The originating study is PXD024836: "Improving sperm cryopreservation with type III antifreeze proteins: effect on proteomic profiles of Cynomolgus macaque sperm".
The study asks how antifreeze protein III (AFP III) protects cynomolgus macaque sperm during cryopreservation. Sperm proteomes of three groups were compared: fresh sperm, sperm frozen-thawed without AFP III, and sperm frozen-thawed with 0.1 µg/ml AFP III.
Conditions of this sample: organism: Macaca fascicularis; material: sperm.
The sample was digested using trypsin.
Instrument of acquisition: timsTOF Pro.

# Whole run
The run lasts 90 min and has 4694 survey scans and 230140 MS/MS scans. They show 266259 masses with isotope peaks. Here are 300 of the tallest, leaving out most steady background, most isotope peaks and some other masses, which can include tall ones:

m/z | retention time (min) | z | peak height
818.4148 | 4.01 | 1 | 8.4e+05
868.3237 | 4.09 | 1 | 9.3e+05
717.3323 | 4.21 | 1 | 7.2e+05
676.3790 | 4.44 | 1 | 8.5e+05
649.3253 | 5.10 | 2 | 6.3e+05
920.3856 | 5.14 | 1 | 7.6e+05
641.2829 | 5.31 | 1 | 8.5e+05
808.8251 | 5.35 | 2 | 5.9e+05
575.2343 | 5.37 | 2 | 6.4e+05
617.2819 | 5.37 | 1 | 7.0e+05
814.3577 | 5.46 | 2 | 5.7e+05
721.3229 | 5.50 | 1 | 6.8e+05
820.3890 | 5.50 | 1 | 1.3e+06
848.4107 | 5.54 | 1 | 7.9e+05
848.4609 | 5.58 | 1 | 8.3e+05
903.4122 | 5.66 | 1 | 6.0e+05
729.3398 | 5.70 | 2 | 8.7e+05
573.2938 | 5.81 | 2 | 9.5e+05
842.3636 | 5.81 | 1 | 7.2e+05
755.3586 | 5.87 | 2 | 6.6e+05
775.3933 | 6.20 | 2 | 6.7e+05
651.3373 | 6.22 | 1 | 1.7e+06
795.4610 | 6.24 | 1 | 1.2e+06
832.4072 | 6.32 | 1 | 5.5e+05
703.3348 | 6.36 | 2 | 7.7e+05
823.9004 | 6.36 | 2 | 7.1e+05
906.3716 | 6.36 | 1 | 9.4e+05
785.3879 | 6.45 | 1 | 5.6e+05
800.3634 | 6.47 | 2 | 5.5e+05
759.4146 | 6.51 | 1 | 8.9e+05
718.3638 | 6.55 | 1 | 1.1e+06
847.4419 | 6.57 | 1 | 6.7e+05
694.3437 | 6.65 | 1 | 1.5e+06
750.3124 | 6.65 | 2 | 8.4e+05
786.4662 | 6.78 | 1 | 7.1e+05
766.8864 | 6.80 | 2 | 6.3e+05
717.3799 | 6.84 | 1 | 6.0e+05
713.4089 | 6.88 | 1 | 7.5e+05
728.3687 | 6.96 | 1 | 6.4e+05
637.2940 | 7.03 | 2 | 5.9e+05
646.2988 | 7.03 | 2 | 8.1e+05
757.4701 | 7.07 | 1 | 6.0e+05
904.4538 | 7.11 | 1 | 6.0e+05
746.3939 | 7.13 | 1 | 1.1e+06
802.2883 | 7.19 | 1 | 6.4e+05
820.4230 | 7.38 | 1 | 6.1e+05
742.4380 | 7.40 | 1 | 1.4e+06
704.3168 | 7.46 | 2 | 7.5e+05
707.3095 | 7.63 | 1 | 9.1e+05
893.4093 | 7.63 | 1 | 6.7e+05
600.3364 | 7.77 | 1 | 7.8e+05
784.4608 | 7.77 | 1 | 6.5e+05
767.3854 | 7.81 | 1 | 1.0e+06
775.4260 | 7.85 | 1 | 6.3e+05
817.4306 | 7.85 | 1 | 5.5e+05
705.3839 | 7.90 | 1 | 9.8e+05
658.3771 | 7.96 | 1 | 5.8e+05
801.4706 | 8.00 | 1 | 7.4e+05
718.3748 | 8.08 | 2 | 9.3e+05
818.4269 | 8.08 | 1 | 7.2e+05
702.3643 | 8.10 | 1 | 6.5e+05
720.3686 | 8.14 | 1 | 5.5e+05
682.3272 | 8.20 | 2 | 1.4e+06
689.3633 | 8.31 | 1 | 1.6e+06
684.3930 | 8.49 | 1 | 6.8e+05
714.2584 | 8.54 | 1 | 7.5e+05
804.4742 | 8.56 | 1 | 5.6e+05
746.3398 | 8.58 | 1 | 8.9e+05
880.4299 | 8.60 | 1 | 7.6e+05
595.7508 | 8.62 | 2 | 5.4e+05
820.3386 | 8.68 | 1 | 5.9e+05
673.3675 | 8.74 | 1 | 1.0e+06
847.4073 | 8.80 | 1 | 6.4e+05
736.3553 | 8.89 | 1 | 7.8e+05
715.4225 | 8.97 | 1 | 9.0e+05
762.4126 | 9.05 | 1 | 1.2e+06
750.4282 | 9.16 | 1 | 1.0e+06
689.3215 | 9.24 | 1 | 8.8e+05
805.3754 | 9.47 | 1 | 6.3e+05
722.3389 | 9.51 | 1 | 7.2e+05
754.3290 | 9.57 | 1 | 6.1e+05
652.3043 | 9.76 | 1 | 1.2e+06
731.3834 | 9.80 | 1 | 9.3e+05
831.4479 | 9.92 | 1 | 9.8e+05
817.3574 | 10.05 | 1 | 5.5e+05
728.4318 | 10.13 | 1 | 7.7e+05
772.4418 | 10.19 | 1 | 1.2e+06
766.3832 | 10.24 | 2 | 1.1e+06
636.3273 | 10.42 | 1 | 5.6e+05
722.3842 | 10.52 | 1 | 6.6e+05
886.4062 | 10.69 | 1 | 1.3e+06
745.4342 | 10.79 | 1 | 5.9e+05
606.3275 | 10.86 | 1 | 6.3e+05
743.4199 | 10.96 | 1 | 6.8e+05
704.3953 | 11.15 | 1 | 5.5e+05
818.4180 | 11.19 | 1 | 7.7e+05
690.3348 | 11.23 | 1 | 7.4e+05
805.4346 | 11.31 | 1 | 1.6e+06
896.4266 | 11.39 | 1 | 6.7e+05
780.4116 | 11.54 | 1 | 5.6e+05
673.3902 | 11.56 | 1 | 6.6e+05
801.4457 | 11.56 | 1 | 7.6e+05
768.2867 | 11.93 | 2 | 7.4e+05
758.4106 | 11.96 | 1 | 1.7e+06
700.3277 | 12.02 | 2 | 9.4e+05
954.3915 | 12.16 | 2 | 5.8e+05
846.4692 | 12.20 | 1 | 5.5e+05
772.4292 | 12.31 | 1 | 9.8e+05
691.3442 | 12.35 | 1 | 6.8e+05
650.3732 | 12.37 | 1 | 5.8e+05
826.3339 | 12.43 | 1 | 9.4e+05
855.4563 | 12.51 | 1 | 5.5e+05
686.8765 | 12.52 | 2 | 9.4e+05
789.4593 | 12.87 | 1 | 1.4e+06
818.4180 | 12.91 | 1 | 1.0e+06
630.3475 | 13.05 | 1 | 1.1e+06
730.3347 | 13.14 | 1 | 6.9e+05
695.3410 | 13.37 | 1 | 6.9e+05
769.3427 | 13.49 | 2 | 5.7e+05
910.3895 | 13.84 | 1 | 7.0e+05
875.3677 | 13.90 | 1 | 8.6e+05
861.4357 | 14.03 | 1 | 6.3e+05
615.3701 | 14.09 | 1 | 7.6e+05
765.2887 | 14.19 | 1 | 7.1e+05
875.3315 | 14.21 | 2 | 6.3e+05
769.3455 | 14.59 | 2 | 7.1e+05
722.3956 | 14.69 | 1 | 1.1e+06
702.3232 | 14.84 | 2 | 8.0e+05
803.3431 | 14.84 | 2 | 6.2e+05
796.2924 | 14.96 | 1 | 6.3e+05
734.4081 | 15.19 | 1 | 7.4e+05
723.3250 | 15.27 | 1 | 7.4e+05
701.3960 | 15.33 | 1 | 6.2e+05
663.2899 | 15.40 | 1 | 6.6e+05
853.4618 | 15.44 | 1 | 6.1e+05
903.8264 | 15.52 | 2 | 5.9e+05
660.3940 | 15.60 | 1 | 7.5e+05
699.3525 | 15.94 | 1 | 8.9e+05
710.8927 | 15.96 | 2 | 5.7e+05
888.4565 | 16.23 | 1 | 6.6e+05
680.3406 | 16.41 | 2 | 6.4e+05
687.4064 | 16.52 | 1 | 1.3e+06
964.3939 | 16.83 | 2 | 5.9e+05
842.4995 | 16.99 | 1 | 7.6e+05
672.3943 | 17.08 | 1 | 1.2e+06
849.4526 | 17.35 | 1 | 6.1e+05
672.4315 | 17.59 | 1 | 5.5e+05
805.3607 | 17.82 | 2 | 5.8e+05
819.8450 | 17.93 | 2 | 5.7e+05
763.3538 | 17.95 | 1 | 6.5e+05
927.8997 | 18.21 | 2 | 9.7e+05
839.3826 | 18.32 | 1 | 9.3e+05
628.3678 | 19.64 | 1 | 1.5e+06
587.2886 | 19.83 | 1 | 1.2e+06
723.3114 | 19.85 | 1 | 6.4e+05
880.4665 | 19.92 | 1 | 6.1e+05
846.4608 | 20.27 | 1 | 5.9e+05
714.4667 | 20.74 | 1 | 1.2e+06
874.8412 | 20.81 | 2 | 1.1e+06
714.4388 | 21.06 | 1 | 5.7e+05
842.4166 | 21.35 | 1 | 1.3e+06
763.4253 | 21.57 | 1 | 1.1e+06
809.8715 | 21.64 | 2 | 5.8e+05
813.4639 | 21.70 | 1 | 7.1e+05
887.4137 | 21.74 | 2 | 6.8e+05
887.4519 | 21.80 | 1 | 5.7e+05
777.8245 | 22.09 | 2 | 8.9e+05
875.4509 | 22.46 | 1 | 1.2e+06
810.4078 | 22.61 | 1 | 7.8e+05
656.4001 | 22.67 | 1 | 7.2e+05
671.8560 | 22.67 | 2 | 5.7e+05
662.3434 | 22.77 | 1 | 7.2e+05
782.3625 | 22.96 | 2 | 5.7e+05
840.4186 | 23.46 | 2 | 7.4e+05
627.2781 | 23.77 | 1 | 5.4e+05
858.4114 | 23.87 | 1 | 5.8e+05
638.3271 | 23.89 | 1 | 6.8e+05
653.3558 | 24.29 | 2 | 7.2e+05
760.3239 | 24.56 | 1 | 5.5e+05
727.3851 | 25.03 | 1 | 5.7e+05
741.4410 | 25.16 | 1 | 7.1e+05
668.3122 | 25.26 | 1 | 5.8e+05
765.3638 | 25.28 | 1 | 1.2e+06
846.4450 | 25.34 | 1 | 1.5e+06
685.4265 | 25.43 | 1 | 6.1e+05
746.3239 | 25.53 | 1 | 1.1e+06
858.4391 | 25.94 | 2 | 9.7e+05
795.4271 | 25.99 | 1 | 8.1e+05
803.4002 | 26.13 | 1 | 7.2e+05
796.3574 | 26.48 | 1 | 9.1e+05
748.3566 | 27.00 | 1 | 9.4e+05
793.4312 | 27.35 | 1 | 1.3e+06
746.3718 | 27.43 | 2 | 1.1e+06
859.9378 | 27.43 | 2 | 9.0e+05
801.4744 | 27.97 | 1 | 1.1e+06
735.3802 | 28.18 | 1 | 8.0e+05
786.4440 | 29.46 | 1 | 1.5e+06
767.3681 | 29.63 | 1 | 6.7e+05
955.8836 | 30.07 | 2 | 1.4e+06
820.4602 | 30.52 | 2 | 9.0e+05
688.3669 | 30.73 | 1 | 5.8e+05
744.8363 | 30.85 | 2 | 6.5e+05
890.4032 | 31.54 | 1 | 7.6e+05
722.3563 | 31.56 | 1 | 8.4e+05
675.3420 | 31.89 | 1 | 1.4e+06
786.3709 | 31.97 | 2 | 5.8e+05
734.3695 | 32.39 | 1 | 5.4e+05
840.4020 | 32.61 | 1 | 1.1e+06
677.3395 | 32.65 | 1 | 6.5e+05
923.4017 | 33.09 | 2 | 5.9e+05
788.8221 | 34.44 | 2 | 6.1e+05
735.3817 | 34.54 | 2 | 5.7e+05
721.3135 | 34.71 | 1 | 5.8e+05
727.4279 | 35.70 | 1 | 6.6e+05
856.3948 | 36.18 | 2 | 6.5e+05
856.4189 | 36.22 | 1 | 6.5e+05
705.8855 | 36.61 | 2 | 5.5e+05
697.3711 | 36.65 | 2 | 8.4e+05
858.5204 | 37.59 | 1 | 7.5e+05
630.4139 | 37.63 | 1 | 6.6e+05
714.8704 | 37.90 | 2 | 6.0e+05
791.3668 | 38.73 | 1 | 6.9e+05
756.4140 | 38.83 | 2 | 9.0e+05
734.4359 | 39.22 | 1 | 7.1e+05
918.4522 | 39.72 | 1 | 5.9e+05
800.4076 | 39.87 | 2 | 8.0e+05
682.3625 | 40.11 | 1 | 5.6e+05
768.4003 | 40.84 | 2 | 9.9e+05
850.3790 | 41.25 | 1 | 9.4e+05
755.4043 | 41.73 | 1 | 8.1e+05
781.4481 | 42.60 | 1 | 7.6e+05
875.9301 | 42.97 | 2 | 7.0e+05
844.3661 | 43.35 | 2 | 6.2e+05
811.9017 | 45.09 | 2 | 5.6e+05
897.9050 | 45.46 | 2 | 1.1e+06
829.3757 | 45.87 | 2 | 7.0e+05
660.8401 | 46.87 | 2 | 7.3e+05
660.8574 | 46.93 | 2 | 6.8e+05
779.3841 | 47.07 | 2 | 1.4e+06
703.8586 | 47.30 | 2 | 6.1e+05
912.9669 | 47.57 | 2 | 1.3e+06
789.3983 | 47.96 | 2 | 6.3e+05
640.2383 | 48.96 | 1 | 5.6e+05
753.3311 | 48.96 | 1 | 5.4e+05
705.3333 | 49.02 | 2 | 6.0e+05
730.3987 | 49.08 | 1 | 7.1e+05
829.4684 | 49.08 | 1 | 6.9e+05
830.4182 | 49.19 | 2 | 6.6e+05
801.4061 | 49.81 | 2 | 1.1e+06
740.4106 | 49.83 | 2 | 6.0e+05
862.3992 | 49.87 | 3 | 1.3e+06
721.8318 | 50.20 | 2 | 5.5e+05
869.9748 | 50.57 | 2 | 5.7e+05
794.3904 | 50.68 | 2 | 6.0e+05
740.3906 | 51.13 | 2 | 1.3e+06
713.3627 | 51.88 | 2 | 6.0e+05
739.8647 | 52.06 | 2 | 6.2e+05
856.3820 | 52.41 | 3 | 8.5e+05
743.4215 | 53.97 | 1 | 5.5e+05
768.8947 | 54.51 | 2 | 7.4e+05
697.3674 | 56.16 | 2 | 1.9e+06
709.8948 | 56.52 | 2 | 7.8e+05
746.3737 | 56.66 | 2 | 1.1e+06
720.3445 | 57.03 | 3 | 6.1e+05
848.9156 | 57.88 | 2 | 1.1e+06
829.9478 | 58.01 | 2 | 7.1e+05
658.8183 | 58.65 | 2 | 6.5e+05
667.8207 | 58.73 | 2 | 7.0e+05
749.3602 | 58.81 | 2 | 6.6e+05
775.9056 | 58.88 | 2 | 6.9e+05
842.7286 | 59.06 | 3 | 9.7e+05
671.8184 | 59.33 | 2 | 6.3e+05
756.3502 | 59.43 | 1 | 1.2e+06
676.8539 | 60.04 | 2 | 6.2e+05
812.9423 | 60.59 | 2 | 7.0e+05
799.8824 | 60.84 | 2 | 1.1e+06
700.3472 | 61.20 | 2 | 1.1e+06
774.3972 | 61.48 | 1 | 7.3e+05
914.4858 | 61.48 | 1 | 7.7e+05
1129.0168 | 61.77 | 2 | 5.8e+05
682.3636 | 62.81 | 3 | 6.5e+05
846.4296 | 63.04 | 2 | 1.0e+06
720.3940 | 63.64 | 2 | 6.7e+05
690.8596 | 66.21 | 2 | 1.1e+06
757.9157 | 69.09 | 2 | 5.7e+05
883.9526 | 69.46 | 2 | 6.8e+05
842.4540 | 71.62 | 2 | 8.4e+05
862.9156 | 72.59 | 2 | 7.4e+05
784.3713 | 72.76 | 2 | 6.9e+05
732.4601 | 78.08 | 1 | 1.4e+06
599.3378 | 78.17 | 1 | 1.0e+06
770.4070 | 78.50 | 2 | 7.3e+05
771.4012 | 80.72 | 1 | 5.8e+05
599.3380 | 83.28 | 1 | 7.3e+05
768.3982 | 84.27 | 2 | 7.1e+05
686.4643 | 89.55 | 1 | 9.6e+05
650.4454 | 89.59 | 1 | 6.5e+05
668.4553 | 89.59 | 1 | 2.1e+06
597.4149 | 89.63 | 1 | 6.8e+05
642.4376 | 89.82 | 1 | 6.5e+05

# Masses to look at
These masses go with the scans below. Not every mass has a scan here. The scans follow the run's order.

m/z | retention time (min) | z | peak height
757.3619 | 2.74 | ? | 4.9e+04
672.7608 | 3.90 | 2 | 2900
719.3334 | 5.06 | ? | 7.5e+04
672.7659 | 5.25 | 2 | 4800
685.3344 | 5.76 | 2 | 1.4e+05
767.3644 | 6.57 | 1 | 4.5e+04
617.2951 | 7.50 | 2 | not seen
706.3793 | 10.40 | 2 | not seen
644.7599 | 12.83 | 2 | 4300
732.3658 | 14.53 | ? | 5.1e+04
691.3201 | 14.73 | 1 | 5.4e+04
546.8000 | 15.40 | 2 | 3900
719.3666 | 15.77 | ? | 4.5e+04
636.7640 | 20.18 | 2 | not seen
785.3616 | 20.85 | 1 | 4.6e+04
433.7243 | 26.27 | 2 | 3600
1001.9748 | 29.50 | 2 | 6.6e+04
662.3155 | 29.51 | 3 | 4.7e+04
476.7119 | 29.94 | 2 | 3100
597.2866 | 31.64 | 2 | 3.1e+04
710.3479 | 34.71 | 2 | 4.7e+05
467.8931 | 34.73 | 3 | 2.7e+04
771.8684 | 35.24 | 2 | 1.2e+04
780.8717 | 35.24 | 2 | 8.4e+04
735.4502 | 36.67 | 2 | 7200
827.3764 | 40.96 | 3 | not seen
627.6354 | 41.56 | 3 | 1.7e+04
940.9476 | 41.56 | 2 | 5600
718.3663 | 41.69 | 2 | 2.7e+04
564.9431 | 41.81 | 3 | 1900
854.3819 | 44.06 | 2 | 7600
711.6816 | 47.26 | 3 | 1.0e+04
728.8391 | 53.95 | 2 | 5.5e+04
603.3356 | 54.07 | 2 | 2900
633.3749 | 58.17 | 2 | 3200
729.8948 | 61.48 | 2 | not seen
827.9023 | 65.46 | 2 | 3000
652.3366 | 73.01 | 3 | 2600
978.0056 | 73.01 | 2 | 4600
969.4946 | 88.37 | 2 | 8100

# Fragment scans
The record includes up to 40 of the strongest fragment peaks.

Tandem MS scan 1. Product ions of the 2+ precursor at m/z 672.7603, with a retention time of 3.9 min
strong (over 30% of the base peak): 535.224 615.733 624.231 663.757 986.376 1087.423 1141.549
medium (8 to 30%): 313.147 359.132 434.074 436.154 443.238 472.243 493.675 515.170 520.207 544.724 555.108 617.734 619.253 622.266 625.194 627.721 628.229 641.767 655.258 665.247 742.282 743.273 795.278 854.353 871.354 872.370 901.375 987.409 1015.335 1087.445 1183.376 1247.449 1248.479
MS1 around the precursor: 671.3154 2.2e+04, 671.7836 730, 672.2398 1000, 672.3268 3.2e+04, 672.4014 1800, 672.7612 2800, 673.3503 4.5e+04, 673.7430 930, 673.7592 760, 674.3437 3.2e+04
Proposed peptide: PC(+57.02)TDHNC(+57.02)EPSK, probability 0.25
Peak assignments:
ion	m/z
y10^2	624.231
precursor-H2O^2	663.757
y9-H2O^2	535.224
y10-NH3^2	615.733
y7-NH3	854.353
y9	1087.445
b3	359.132

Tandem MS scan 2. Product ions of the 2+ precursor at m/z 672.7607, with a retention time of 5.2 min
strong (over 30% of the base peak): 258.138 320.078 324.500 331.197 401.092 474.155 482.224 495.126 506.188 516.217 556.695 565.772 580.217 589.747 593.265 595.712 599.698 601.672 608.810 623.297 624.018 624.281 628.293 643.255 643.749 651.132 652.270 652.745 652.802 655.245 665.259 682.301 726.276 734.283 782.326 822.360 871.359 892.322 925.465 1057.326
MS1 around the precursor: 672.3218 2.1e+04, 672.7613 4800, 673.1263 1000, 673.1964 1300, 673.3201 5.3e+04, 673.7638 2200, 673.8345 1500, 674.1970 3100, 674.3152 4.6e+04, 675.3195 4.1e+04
Proposed peptide: PC(+57.02)TDHNC(+57.02)EPSK, probability 0.40
Peak assignments:
ion	m/z
y7	871.359
y3	331.197

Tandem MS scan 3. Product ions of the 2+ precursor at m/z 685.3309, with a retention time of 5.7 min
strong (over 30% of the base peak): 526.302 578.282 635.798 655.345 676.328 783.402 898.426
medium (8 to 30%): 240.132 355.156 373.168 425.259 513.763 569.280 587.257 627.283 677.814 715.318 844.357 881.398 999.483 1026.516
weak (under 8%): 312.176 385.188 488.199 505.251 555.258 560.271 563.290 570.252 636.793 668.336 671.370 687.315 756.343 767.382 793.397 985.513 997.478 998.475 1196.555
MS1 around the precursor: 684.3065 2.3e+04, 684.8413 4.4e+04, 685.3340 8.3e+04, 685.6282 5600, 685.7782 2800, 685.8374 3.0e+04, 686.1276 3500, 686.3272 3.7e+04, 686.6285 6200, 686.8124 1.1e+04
Proposed peptide: VDEKDQETLHR, probability 0.99
Peak assignments:
ion	m/z
y7	898.426
y9^2	578.282
y6	783.402
y10^2	635.798
precursor-H2O^2	676.328
y5	655.345
y4	526.302
y8^2	513.763
y9-H2O^2	569.280
b5	587.257
y8	1026.516
y7-NH3	881.398
internal DEK-H2O	355.156
b6	715.318
internal DEK	373.168
y3	425.259
b7	844.357
y10-NH3^2	627.283
y2	312.176
y8-NH3^2	505.251

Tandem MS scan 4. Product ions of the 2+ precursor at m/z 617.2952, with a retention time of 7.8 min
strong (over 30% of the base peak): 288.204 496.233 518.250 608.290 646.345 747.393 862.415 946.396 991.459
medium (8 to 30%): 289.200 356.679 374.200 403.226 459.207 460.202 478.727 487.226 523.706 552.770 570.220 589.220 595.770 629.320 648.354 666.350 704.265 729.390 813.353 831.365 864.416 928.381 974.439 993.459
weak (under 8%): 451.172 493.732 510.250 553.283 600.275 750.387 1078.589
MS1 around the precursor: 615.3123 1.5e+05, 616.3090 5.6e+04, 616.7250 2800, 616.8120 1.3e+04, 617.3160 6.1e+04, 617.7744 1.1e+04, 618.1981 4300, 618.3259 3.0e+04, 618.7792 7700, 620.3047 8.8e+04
Proposed peptide: ELEDTKDDLR, probability 0.99
Peak assignments:
ion	m/z
precursor-H2O^2	608.290
y6	747.393
y8	991.459
y4	518.250
y7	862.415
y2	288.204
b8	946.396
y5	646.345
y8^2	496.233
y8-H2O^2	487.226
y9^2	552.770
b8-H2O	928.381
y6-H2O	729.390
y8-NH3	974.439
b7	831.365
y3	403.226
b7-H2O	813.353
y5-NH3	629.320
internal DTKD	460.202
internal LEDT	459.207
y6^2	374.200

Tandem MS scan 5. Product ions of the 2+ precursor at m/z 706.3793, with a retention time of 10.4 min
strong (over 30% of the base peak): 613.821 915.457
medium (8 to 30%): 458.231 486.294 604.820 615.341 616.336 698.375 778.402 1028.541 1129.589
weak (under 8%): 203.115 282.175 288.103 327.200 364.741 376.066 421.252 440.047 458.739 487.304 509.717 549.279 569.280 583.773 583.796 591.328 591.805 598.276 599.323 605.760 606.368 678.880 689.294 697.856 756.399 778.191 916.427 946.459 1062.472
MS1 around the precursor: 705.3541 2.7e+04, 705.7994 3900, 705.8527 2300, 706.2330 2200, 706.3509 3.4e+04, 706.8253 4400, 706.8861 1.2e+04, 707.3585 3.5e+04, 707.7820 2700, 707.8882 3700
Proposed peptide: GKPTIHYETLPR, probability 0.99
Peak assignments:
ion	m/z
y10^2	613.821
y7	915.457
y6	778.402
y10-H2O^2	604.820
y7^2	458.231
y8	1028.541
y4	486.294
y5	615.341
y9	1129.589
precursor-NH3^2	697.856
internal KPT	327.200

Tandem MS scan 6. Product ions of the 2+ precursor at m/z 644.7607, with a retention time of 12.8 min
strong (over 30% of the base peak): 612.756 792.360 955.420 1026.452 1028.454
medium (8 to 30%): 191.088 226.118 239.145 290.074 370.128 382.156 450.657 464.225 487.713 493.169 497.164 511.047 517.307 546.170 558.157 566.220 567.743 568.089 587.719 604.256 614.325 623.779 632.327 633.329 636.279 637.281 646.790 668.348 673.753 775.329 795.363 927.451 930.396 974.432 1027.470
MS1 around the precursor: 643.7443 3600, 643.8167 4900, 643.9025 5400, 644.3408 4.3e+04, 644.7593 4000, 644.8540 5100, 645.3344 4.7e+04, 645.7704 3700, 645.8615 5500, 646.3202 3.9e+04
Proposed peptide: DM(+15.99)AYC(+57.02)DTQLR, probability 0.99
Peak assignments:
ion	m/z
y8	1026.452
y6	792.360
y7	955.420
y4	517.307
b4	497.164
y6-NH3	775.329
y5	632.327
y5-H2O	614.325

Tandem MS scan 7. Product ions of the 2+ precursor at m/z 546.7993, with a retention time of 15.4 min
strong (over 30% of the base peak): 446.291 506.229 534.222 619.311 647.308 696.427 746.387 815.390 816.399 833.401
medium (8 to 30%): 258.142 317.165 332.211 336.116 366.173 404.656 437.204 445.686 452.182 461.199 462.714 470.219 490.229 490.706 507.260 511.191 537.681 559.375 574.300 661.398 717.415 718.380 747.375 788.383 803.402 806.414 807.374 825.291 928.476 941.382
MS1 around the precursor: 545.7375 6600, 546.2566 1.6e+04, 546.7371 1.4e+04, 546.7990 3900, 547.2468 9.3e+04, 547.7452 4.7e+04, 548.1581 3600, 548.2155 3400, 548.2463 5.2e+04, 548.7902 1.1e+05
Proposed peptide: (-18.01)-EVGEHLVSIK, probability 0.45
Peak assignments:
ion	m/z
b5	534.222
b6	647.308
a5	506.229
a6	619.311
b8-H2O	815.390
b7	746.387
y6	696.427
b8	833.401
y4	446.291
a7	718.380
b9-H2O	928.476
y5	559.375

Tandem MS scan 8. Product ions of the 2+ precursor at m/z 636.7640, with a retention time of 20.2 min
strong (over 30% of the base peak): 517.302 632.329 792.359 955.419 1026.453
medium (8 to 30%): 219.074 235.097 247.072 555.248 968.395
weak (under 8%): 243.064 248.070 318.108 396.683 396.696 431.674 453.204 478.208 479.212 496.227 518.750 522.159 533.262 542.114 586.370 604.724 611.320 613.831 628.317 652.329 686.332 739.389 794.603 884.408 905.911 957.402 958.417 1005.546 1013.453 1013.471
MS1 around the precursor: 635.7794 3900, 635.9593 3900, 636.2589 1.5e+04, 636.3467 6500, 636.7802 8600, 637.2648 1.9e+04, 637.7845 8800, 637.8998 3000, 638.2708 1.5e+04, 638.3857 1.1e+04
Relative to scan 6, this peptide measures about 15.99 Da lighter. Shared peaks include scan 6's y4, y5, y6, y7 and y8.
Proposed peptide: DMAYC(+57.02)DTQLR, probability 0.99
Peak assignments:
ion	m/z
y6	792.359
y7	955.419
y5	632.329
y4	517.302
y8	1026.453
a2	219.074
b2	247.072
y7^2	478.208
b3	318.108
y6^2	396.683

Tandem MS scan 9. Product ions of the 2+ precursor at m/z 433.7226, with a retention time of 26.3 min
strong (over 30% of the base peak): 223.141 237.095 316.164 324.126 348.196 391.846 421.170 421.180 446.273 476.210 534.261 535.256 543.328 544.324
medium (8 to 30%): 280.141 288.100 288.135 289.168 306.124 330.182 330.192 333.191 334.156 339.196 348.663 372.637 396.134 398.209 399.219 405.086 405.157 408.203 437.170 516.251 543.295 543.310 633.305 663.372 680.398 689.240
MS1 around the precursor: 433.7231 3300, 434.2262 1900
Proposed peptide: DAHPLWK, probability 0.85
Peak assignments:
ion	m/z
b3	324.126
y4	543.328
y3	446.273
b4	421.180
b5	534.261
y2-NH3	316.164
y2	333.191
b5-H2O	516.251
b3-H2O	306.124
y5-NH3	663.372
y5	680.398

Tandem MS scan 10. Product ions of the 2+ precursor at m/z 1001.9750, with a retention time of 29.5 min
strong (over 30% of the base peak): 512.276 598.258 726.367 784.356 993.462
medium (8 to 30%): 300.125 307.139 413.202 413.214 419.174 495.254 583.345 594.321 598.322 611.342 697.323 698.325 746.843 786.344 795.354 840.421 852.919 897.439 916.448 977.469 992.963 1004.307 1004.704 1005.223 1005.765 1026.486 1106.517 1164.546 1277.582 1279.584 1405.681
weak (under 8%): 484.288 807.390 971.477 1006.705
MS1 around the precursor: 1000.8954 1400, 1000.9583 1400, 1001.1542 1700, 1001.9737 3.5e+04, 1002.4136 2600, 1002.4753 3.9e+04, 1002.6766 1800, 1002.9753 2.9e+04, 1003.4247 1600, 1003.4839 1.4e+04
Proposed peptide: NGQLVVDNHEISVYQC(+57.02)K, probability 0.99
Peak assignments:
ion	m/z
precursor-NH3^2	993.462
y4	598.258
b5	512.276
b7	726.367
y6	784.356
y2	307.139
precursor-H2O^2	992.963
b6	611.342
b10	1106.517
y8	1026.486
b5-NH3	495.254
b4	413.214
b3	300.125
y7	897.439
y15^2	916.448
y10	1277.582
a6	583.345
b6-NH3	594.321
b13	1405.681
b9	977.469
y5	697.323
b8	840.421

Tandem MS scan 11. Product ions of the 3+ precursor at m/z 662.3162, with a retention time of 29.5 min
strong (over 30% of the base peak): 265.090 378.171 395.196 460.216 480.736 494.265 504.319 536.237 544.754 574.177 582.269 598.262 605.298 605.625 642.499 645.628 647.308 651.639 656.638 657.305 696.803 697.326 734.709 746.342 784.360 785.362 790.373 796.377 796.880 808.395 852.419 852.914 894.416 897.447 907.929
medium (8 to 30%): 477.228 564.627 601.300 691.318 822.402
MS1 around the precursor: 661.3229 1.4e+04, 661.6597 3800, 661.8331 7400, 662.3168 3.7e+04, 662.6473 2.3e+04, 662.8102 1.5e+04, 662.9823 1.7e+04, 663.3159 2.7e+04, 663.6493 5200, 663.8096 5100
Proposed peptide: unknown

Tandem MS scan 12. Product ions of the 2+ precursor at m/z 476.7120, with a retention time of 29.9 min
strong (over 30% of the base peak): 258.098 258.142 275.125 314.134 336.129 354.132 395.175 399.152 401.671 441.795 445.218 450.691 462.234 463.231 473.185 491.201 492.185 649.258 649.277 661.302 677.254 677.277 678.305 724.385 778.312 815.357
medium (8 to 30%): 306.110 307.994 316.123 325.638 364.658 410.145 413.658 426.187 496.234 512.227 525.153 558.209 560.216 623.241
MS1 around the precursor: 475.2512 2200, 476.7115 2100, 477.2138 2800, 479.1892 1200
Proposed peptide: HHSEWEK, probability 0.90
Peak assignments:
ion	m/z
b2	275.125
y5	678.305
y6	815.357
b4	491.201
y2-H2O	258.142
y3	462.234
b5	677.277
b4-H2O	473.185

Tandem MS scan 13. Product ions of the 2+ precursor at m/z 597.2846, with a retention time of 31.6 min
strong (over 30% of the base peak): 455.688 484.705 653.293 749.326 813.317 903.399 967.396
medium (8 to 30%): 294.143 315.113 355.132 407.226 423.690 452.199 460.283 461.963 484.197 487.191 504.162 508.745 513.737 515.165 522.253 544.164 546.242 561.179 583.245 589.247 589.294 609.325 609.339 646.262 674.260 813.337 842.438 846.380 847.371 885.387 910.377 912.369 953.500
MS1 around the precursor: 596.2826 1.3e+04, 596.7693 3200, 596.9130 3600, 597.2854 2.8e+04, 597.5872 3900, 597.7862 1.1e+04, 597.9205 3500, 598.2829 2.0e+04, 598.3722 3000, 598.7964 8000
Proposed peptide: LLGPC(+57.02)MDIM(+15.99)K, probability 0.99
Peak assignments:
ion	m/z
y8	967.396
y8-CH4SO	903.399
y7^2	455.688
y6-CH4SO	749.326
y5	653.293
y7	910.377
y7-CH4SO	846.380
y4	522.253
y7-CH4SO^2	423.690
y8-CH4SO^2	452.199
y2	294.143
y8^2	484.197
y5-CH4SO	589.294
y6	813.337
y3	407.226

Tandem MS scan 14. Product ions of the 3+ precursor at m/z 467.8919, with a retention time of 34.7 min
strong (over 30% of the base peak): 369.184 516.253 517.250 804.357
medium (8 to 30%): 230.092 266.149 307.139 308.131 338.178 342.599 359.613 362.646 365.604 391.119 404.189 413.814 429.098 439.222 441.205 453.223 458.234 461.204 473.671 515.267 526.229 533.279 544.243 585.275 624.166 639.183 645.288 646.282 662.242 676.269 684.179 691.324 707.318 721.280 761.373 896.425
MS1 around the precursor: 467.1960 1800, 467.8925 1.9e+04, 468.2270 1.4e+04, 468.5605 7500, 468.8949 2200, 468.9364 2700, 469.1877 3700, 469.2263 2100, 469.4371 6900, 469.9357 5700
Proposed peptide: no reliable match

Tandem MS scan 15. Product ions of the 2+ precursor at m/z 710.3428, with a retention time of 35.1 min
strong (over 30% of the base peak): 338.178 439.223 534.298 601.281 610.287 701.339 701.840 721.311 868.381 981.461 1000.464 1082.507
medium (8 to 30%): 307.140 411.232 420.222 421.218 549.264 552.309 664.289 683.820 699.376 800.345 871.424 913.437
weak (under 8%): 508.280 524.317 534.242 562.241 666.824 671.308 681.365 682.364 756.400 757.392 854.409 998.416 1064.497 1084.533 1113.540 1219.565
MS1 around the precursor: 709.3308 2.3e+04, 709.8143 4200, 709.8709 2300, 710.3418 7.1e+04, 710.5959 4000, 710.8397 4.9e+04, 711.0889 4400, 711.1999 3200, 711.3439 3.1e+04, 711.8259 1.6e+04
Proposed peptide: SLHTLFGDELC(+57.02)K, probability 0.99
Peak assignments:
ion	m/z
y10^2	610.287
y9	1082.507
y7	868.381
precursor-H2O^2 M+1	701.840
precursor-H2O^2	701.339
y10-H2O^2	601.281
y8	981.461
b3	338.178
y6	721.311
b4	439.223
b5-H2O	534.298
b9	1000.464
b5	552.309
y4	549.264
b6	699.376
y2	307.140
b4-H2O	421.218
b8	871.424
y5	664.289
y3	420.222
a4	411.232
y9-H2O	1064.497
y11^2	666.824
a5	524.317
b10	1113.540
b7	756.400
y10	1219.565
b6-H2O	681.365

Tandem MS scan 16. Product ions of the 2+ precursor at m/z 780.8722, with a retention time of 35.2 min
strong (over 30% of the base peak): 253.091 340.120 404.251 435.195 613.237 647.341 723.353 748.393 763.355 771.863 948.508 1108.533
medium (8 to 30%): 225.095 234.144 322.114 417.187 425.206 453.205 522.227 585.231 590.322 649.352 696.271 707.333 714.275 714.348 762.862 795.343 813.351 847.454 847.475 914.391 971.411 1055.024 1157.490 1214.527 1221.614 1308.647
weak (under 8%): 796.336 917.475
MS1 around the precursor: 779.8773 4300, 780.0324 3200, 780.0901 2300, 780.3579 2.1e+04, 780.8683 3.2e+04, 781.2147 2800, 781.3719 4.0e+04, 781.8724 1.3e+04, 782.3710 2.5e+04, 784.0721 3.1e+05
Proposed peptide: DHSLC(+57.02)TVTGWGLSK, probability 0.99
Peak assignments:
ion	m/z
y7	748.393
precursor-H2O^2	771.863
y6	647.341
b2	253.091
y10	1108.533
b3	340.120
b4-H2O	435.195
b5	613.237
y9	948.508
y4	404.251
y13^2	723.353
b4	453.205
y5	590.322
y12	1308.647
b7	813.351
y11	1221.614
b9	971.411
b3-H2O	322.114
b8	914.391
b7-H2O	795.343
a2	225.095
y2	234.144
b6	714.275
y13-H2O^2	714.348
b6-H2O	696.271
y8	847.475
b11	1214.527
b10	1157.490

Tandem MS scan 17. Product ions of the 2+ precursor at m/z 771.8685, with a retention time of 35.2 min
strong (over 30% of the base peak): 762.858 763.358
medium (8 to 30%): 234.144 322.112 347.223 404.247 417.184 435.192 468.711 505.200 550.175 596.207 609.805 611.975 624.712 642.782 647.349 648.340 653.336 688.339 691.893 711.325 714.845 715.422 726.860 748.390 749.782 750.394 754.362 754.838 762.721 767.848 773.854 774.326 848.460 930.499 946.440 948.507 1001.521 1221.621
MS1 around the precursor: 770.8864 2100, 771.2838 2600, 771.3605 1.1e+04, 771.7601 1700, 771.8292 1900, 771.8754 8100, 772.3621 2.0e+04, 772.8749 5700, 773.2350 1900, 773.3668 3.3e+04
Proposed peptide: DHS(-18.01)LC(+57.02)TVTGWGLSK, probability 0.45 / D(-18.01)HSLC(+57.02)TVTGWGLSK, probability 0.45
The site of the modification is ambiguous.
Peak assignments (top candidate):
ion	m/z
precursor-NH3^2	763.358
precursor-H2O^2	762.858
b3	322.112
y3	347.223
y9	948.507
b4	435.192
y4	404.247
y9-H2O	930.499
y7	748.390
y6	647.349
y2	234.144
b4-H2O	417.184
y11	1221.621

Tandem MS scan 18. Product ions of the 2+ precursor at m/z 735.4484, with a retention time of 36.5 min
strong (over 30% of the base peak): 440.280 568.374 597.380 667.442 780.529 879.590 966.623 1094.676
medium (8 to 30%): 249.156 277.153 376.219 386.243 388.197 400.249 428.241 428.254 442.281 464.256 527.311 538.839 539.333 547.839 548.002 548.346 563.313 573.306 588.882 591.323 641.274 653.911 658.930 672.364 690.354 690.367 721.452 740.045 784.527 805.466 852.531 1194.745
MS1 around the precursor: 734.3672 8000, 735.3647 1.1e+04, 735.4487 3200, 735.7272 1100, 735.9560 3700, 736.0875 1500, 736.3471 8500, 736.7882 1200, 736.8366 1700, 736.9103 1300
Proposed peptide: YLVQSVLVKPPVK, probability 0.99
Peak assignments:
ion	m/z
y7	780.529
y6	667.442
y4	440.280
y11^2	597.380
y9	966.623
y10	1094.676
y8	879.590
y5	568.374
a2	249.156
b2	277.153
b3	376.219
y10^2	547.839
y10-NH3^2	539.333
b5-H2O	573.306
b6	690.367
y12^2	653.911
b6-H2O	672.364
y10-H2O^2	538.839

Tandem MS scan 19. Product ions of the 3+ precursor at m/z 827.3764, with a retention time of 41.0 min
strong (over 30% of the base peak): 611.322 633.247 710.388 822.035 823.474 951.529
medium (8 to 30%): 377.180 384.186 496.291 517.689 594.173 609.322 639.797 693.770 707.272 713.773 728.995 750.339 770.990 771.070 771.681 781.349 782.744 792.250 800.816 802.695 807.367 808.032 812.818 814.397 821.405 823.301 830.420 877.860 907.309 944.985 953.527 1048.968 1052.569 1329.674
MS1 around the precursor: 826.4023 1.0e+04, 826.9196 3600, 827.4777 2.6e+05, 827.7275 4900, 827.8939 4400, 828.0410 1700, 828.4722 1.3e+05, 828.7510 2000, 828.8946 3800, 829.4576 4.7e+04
Proposed peptide: NVASQUGKTDVNYTQLVDLHAR, probability 0.90
Peak assignments:
ion	m/z
y6	710.388
y8	951.529
y5	611.322
y7	823.474
b12^2	633.247
y4	496.291
y11	1329.674
y14-NH3^2	814.397
b10-H2O^2	517.689
internal VNY	377.180
y9	1052.569

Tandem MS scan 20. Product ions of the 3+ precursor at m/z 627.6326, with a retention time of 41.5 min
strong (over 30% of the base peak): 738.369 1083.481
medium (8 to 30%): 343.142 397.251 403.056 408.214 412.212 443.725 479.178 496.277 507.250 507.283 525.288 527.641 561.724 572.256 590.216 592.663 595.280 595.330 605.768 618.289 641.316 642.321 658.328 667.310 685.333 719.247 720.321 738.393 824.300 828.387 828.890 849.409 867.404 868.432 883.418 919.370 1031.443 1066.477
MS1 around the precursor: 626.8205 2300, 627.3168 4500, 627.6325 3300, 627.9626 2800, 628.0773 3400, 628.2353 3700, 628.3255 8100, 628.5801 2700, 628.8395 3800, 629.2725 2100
Proposed peptide: PQLSVC(+57.02)LSEEPEDHIK, probability 0.90
Peak assignments:
ion	m/z
y6	738.369
y9	1083.481
b4-H2O	408.214
b6-H2O	667.310
y14^2 M+1	828.890
y7	867.404
b5-H2O	507.283
y5	641.316
y3	397.251
y15-H2O^2	883.418
y14^2	828.387
y15^3	595.280

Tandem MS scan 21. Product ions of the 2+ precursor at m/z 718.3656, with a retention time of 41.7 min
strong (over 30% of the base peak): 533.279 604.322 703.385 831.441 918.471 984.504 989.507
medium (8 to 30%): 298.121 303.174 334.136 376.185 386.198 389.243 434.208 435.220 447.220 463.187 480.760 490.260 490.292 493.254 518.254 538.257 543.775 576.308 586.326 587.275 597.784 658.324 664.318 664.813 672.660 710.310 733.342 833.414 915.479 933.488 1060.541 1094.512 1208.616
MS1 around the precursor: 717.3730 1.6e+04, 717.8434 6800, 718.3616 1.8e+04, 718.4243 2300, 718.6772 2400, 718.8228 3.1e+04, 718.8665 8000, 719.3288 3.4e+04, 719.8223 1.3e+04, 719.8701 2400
Proposed peptide: LDFAASQVAVMQR, probability 0.99
Peak assignments:
ion	m/z
y5	604.322
y8	918.471
b10-H2O	984.504
y9	989.507
y7	831.441
y6	703.385
y4	533.279
b3	376.185
y10	1060.541
b4	447.220
y3	434.208
internal DFA	334.136
b5	518.254
b7	733.342
b6-H2O	587.275
a5	490.260
y2	303.174
internal ASQV	386.198

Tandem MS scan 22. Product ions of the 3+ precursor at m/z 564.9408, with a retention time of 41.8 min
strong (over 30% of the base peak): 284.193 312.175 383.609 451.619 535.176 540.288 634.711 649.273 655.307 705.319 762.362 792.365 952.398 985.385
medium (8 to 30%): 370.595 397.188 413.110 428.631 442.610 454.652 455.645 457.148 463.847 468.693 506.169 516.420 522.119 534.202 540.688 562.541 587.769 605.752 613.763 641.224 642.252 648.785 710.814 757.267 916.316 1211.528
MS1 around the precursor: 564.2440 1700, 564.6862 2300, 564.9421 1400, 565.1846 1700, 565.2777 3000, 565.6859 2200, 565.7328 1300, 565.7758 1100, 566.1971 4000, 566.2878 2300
Proposed peptide: GLLIAC(+57.02)LC(+57.02)HDLDHR, probability 0.99
Peak assignments:
ion	m/z
y11^2	705.319
y2	312.175
y7	952.398
y6	792.365
y5	655.307
y4	540.288
b3	284.193
y10^2	648.785

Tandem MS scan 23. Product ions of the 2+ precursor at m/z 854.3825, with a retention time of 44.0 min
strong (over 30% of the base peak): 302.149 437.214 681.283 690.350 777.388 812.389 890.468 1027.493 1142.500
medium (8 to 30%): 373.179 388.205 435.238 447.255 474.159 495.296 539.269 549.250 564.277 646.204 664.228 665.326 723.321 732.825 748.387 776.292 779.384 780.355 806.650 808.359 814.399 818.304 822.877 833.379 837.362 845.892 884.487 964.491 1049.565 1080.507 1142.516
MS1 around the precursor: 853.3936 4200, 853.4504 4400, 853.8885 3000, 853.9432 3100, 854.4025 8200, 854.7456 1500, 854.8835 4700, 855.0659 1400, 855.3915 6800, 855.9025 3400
Proposed peptide: MLGYTDSQFTELM(+15.99)R, probability 0.99
Peak assignments:
ion	m/z
y6	812.389
b6	681.283
b3	302.149
y8	1027.493
y9	1142.516
precursor-NH3^2	845.892
y3	435.238
y12-H2O^2	723.321
y4	564.277
y5	665.326
y13-NH3^2	780.355

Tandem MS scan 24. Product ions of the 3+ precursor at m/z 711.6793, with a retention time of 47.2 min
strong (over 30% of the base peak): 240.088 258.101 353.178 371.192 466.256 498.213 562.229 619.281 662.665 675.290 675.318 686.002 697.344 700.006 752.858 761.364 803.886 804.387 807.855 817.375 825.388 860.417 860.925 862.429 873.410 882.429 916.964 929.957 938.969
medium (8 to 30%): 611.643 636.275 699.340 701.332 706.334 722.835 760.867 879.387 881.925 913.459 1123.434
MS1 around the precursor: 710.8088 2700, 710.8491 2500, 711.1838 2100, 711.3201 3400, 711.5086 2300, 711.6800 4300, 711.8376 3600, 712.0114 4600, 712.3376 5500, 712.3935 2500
Proposed peptide: EQLIEK(+43.01)LIEDDKNSQC(+57.02)K, probability 0.40
Peak assignments:
ion	m/z
y15-NH3^2	929.957
y13^2	825.388
y11^2	675.318
b3-H2O	353.178
y14-NH3^2	873.410
y9^2	562.229
b4-H2O	466.256
y12^2 M+1	761.364
b3	371.192
b2	258.101
y7	879.387
y12^2	760.867
y14^2	881.925
y5	636.275

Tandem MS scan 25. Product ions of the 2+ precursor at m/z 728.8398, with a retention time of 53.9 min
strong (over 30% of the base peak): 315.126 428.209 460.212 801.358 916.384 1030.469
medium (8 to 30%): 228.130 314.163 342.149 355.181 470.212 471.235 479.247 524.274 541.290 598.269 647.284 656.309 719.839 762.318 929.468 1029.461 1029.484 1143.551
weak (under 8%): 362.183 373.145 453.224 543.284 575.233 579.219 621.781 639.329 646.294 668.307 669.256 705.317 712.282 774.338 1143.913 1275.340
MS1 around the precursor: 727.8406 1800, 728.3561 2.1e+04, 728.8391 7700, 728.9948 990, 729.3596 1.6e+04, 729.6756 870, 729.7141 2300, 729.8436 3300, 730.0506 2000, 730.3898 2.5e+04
Proposed peptide: NAELIDPSFQWH, probability 0.90
Peak assignments:
ion	m/z
y6	801.358
y7	916.384
b4	428.209
b3	315.126
internal PSFQ	460.212
y8	1029.461
b5	541.290
precursor-H2O^2	719.839
y3	470.212
y2	342.149
internal PSFQW	646.294

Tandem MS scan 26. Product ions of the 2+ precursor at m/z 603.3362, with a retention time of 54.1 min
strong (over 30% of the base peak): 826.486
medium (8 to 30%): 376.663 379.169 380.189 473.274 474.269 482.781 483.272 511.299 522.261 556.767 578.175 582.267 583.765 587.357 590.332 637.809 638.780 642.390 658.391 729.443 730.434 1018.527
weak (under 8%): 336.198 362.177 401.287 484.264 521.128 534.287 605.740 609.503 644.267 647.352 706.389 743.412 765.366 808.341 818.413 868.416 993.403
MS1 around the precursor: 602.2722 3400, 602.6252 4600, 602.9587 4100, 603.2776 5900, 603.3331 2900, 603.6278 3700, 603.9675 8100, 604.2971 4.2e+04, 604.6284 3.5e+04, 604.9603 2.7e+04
Proposed peptide: LEHPAAWLLR, probability 0.99
Peak assignments:
ion	m/z
y7	826.486
b3	380.189
y6	729.443
y5	658.391
y4	587.357
b3-H2O	362.177
y3	401.287

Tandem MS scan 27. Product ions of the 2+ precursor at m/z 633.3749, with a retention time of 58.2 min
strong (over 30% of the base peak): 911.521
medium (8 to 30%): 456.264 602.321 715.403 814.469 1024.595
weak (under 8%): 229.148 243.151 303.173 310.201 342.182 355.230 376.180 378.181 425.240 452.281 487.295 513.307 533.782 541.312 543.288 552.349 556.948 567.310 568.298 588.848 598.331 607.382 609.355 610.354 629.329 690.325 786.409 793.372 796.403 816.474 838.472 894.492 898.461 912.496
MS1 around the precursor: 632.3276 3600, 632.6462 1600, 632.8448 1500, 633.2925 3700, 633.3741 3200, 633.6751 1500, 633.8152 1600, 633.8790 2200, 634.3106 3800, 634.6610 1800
Proposed peptide: AAVLPVLDLAQR, probability 0.99
Peak assignments:
ion	m/z
y8	911.521
y6	715.403
y8^2	456.264
y5	602.321
y7	814.469
y9	1024.595
b4	355.230
y8-NH3	894.492
y4	487.295
y2	303.173
internal PVLDLA	609.355
y11-H2O^2	588.848
b5	452.281

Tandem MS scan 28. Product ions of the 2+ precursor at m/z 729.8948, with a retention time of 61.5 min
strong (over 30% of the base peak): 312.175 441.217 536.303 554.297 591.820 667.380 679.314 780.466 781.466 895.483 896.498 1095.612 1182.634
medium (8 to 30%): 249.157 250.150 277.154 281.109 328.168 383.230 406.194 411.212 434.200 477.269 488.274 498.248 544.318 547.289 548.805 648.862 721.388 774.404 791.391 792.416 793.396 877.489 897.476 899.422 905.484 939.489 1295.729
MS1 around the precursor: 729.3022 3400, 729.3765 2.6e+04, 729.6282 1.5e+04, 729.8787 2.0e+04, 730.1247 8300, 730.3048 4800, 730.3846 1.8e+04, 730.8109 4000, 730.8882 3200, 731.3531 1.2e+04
Proposed peptide: YLSSLDLLLEHR, probability 0.99
Peak assignments:
ion	m/z
y7	895.483
y5	667.380
y10	1182.634
y10^2	591.820
y6	780.466
y4	554.297
y2	312.175
y9	1095.612
b6	679.314
y4-H2O	536.303
y3	441.217
b2	277.154
b7	792.416
y11	1295.729
b8	905.484
precursor-NH3^2	721.388
a2	249.157
b7-H2O	774.404
y7-H2O	877.489

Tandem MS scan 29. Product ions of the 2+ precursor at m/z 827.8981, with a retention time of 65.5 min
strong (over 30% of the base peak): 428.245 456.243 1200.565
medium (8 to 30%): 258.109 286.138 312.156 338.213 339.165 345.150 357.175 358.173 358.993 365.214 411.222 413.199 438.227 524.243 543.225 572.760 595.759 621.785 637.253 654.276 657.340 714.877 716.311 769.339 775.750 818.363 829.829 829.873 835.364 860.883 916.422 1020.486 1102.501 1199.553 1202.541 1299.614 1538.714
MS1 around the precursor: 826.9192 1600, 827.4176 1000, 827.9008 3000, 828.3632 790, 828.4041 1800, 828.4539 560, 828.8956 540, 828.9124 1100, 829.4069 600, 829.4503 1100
Proposed peptide: AGEVVPPAVYQFSQY, probability 0.85
Peak assignments:
ion	m/z
b5	456.243
a5	428.245
y10	1199.553
b4	357.175
b4-H2O	339.165
internal VPPA	365.214
y6	835.364
internal GEV	286.138
y5-H2O	654.276
b3	258.109
b5-H2O	438.227
y9	1102.501
y7-H2O	916.422

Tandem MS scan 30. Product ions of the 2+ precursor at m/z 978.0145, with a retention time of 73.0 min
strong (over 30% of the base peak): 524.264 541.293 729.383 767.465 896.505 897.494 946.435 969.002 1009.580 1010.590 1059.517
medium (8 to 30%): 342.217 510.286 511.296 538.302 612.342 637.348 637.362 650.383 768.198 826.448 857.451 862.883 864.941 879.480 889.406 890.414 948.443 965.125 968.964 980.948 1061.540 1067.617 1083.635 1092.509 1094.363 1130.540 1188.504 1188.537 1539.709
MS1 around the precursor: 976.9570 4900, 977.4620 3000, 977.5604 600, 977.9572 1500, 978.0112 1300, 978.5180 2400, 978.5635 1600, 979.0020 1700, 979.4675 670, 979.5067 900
Proposed peptide: QVLAELLELGC(+57.02)PEQSLR, probability 0.90
Peak assignments:
ion	m/z
y8	946.435
y6	729.383
b8	896.505
b7	767.465
b9 M+1	1010.590
precursor-H2O^2	969.002
b5	541.293
b9	1009.580
y9	1059.517
b5-NH3	524.264
b6-NH3	637.348
b8-NH3	879.480
y7	889.406

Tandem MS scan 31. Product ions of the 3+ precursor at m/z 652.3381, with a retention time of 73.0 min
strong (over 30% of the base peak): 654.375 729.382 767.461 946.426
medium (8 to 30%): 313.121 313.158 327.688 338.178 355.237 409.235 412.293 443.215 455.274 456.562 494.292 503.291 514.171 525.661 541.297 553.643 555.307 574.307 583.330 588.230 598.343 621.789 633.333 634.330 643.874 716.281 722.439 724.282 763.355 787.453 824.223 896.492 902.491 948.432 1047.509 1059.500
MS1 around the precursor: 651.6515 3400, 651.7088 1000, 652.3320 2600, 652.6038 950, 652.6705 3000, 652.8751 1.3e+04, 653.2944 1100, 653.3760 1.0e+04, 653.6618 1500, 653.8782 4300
Same neutral mass as scan 30, at another charge and at about the same time. Shared peaks include that scan's b5, b7, b8, y6, y8 and y9.
Proposed peptide: QVLAELLELGC(+57.02)PEQSLR, probability 0.90
Peak assignments:
ion	m/z
y6	729.382
b6	654.375
y8	946.426
b7	767.461
b8	896.492
b5	541.297
y4	503.291
y9	1059.500

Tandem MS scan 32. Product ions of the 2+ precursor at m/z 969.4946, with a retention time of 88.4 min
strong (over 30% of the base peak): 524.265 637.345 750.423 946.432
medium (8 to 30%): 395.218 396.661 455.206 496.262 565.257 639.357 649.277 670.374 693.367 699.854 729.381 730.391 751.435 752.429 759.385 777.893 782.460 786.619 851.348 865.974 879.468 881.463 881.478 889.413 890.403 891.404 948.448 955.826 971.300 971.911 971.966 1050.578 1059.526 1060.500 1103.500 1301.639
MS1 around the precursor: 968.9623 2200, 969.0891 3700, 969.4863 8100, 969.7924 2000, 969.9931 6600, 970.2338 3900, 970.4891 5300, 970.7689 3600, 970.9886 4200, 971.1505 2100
Against scan 31, the neutral mass is about 17.02 Da lighter. The peaks in common include scan 31's y6 and y8. Shifted by that mass: that scan's b6 to 637.345, b8 to 879.468.
Proposed peptide: (-17.03)-QVLAELLELGC(+57.02)PEQSLR, probability 0.90
Peak assignments:
ion	m/z
y8	946.432
b6	637.345
b5	524.265
b7	750.423
b8	879.468
y7	889.413
y9	1059.526
b4	395.218
y6	729.381
y11	1301.639

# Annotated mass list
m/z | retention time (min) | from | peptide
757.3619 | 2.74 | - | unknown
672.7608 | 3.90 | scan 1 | PC(+57.02)TDHNC(+57.02)EPSK (only a guess)
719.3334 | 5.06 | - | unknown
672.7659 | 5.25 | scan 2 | PC(+57.02)TDHNC(+57.02)EPSK (only a guess)
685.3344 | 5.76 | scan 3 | VDEKDQETLHR
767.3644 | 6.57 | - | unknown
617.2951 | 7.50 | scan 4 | ELEDTKDDLR
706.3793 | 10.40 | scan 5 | GKPTIHYETLPR
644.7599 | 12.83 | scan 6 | DM(+15.99)AYC(+57.02)DTQLR
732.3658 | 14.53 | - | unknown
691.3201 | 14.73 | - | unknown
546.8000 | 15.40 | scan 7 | (-18.01)-EVGEHLVSIK (only a guess)
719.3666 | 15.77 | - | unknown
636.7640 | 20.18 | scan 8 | DMAYC(+57.02)DTQLR
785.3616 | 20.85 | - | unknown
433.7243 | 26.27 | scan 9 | DAHPLWK
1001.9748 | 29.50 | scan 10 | NGQLVVDNHEISVYQC(+57.02)K
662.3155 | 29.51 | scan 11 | unknown
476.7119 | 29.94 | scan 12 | HHSEWEK
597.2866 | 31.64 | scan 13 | LLGPC(+57.02)MDIM(+15.99)K
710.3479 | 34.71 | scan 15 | SLHTLFGDELC(+57.02)K
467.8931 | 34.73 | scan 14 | unknown
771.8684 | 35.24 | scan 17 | DHS(-18.01)LC(+57.02)TVTGWGLSK (site uncertain)
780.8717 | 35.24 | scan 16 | DHSLC(+57.02)TVTGWGLSK
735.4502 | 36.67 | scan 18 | YLVQSVLVKPPVK
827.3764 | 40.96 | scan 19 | NVASQUGKTDVNYTQLVDLHAR
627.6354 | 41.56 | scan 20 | PQLSVC(+57.02)LSEEPEDHIK
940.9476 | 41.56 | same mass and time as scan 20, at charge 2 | PQLSVC(+57.02)LSEEPEDHIK
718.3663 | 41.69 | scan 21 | LDFAASQVAVMQR
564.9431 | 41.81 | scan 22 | GLLIAC(+57.02)LC(+57.02)HDLDHR
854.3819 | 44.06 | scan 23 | MLGYTDSQFTELM(+15.99)R
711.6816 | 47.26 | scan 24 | EQLIEK(+43.01)LIEDDKNSQC(+57.02)K (only a guess)
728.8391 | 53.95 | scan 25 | NAELIDPSFQWH
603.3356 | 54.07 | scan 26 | LEHPAAWLLR
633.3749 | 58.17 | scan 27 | AAVLPVLDLAQR
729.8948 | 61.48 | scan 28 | YLSSLDLLLEHR
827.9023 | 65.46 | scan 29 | AGEVVPPAVYQFSQY
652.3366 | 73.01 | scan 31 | QVLAELLELGC(+57.02)PEQSLR
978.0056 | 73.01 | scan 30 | QVLAELLELGC(+57.02)PEQSLR
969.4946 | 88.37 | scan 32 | (-17.03)-QVLAELLELGC(+57.02)PEQSLR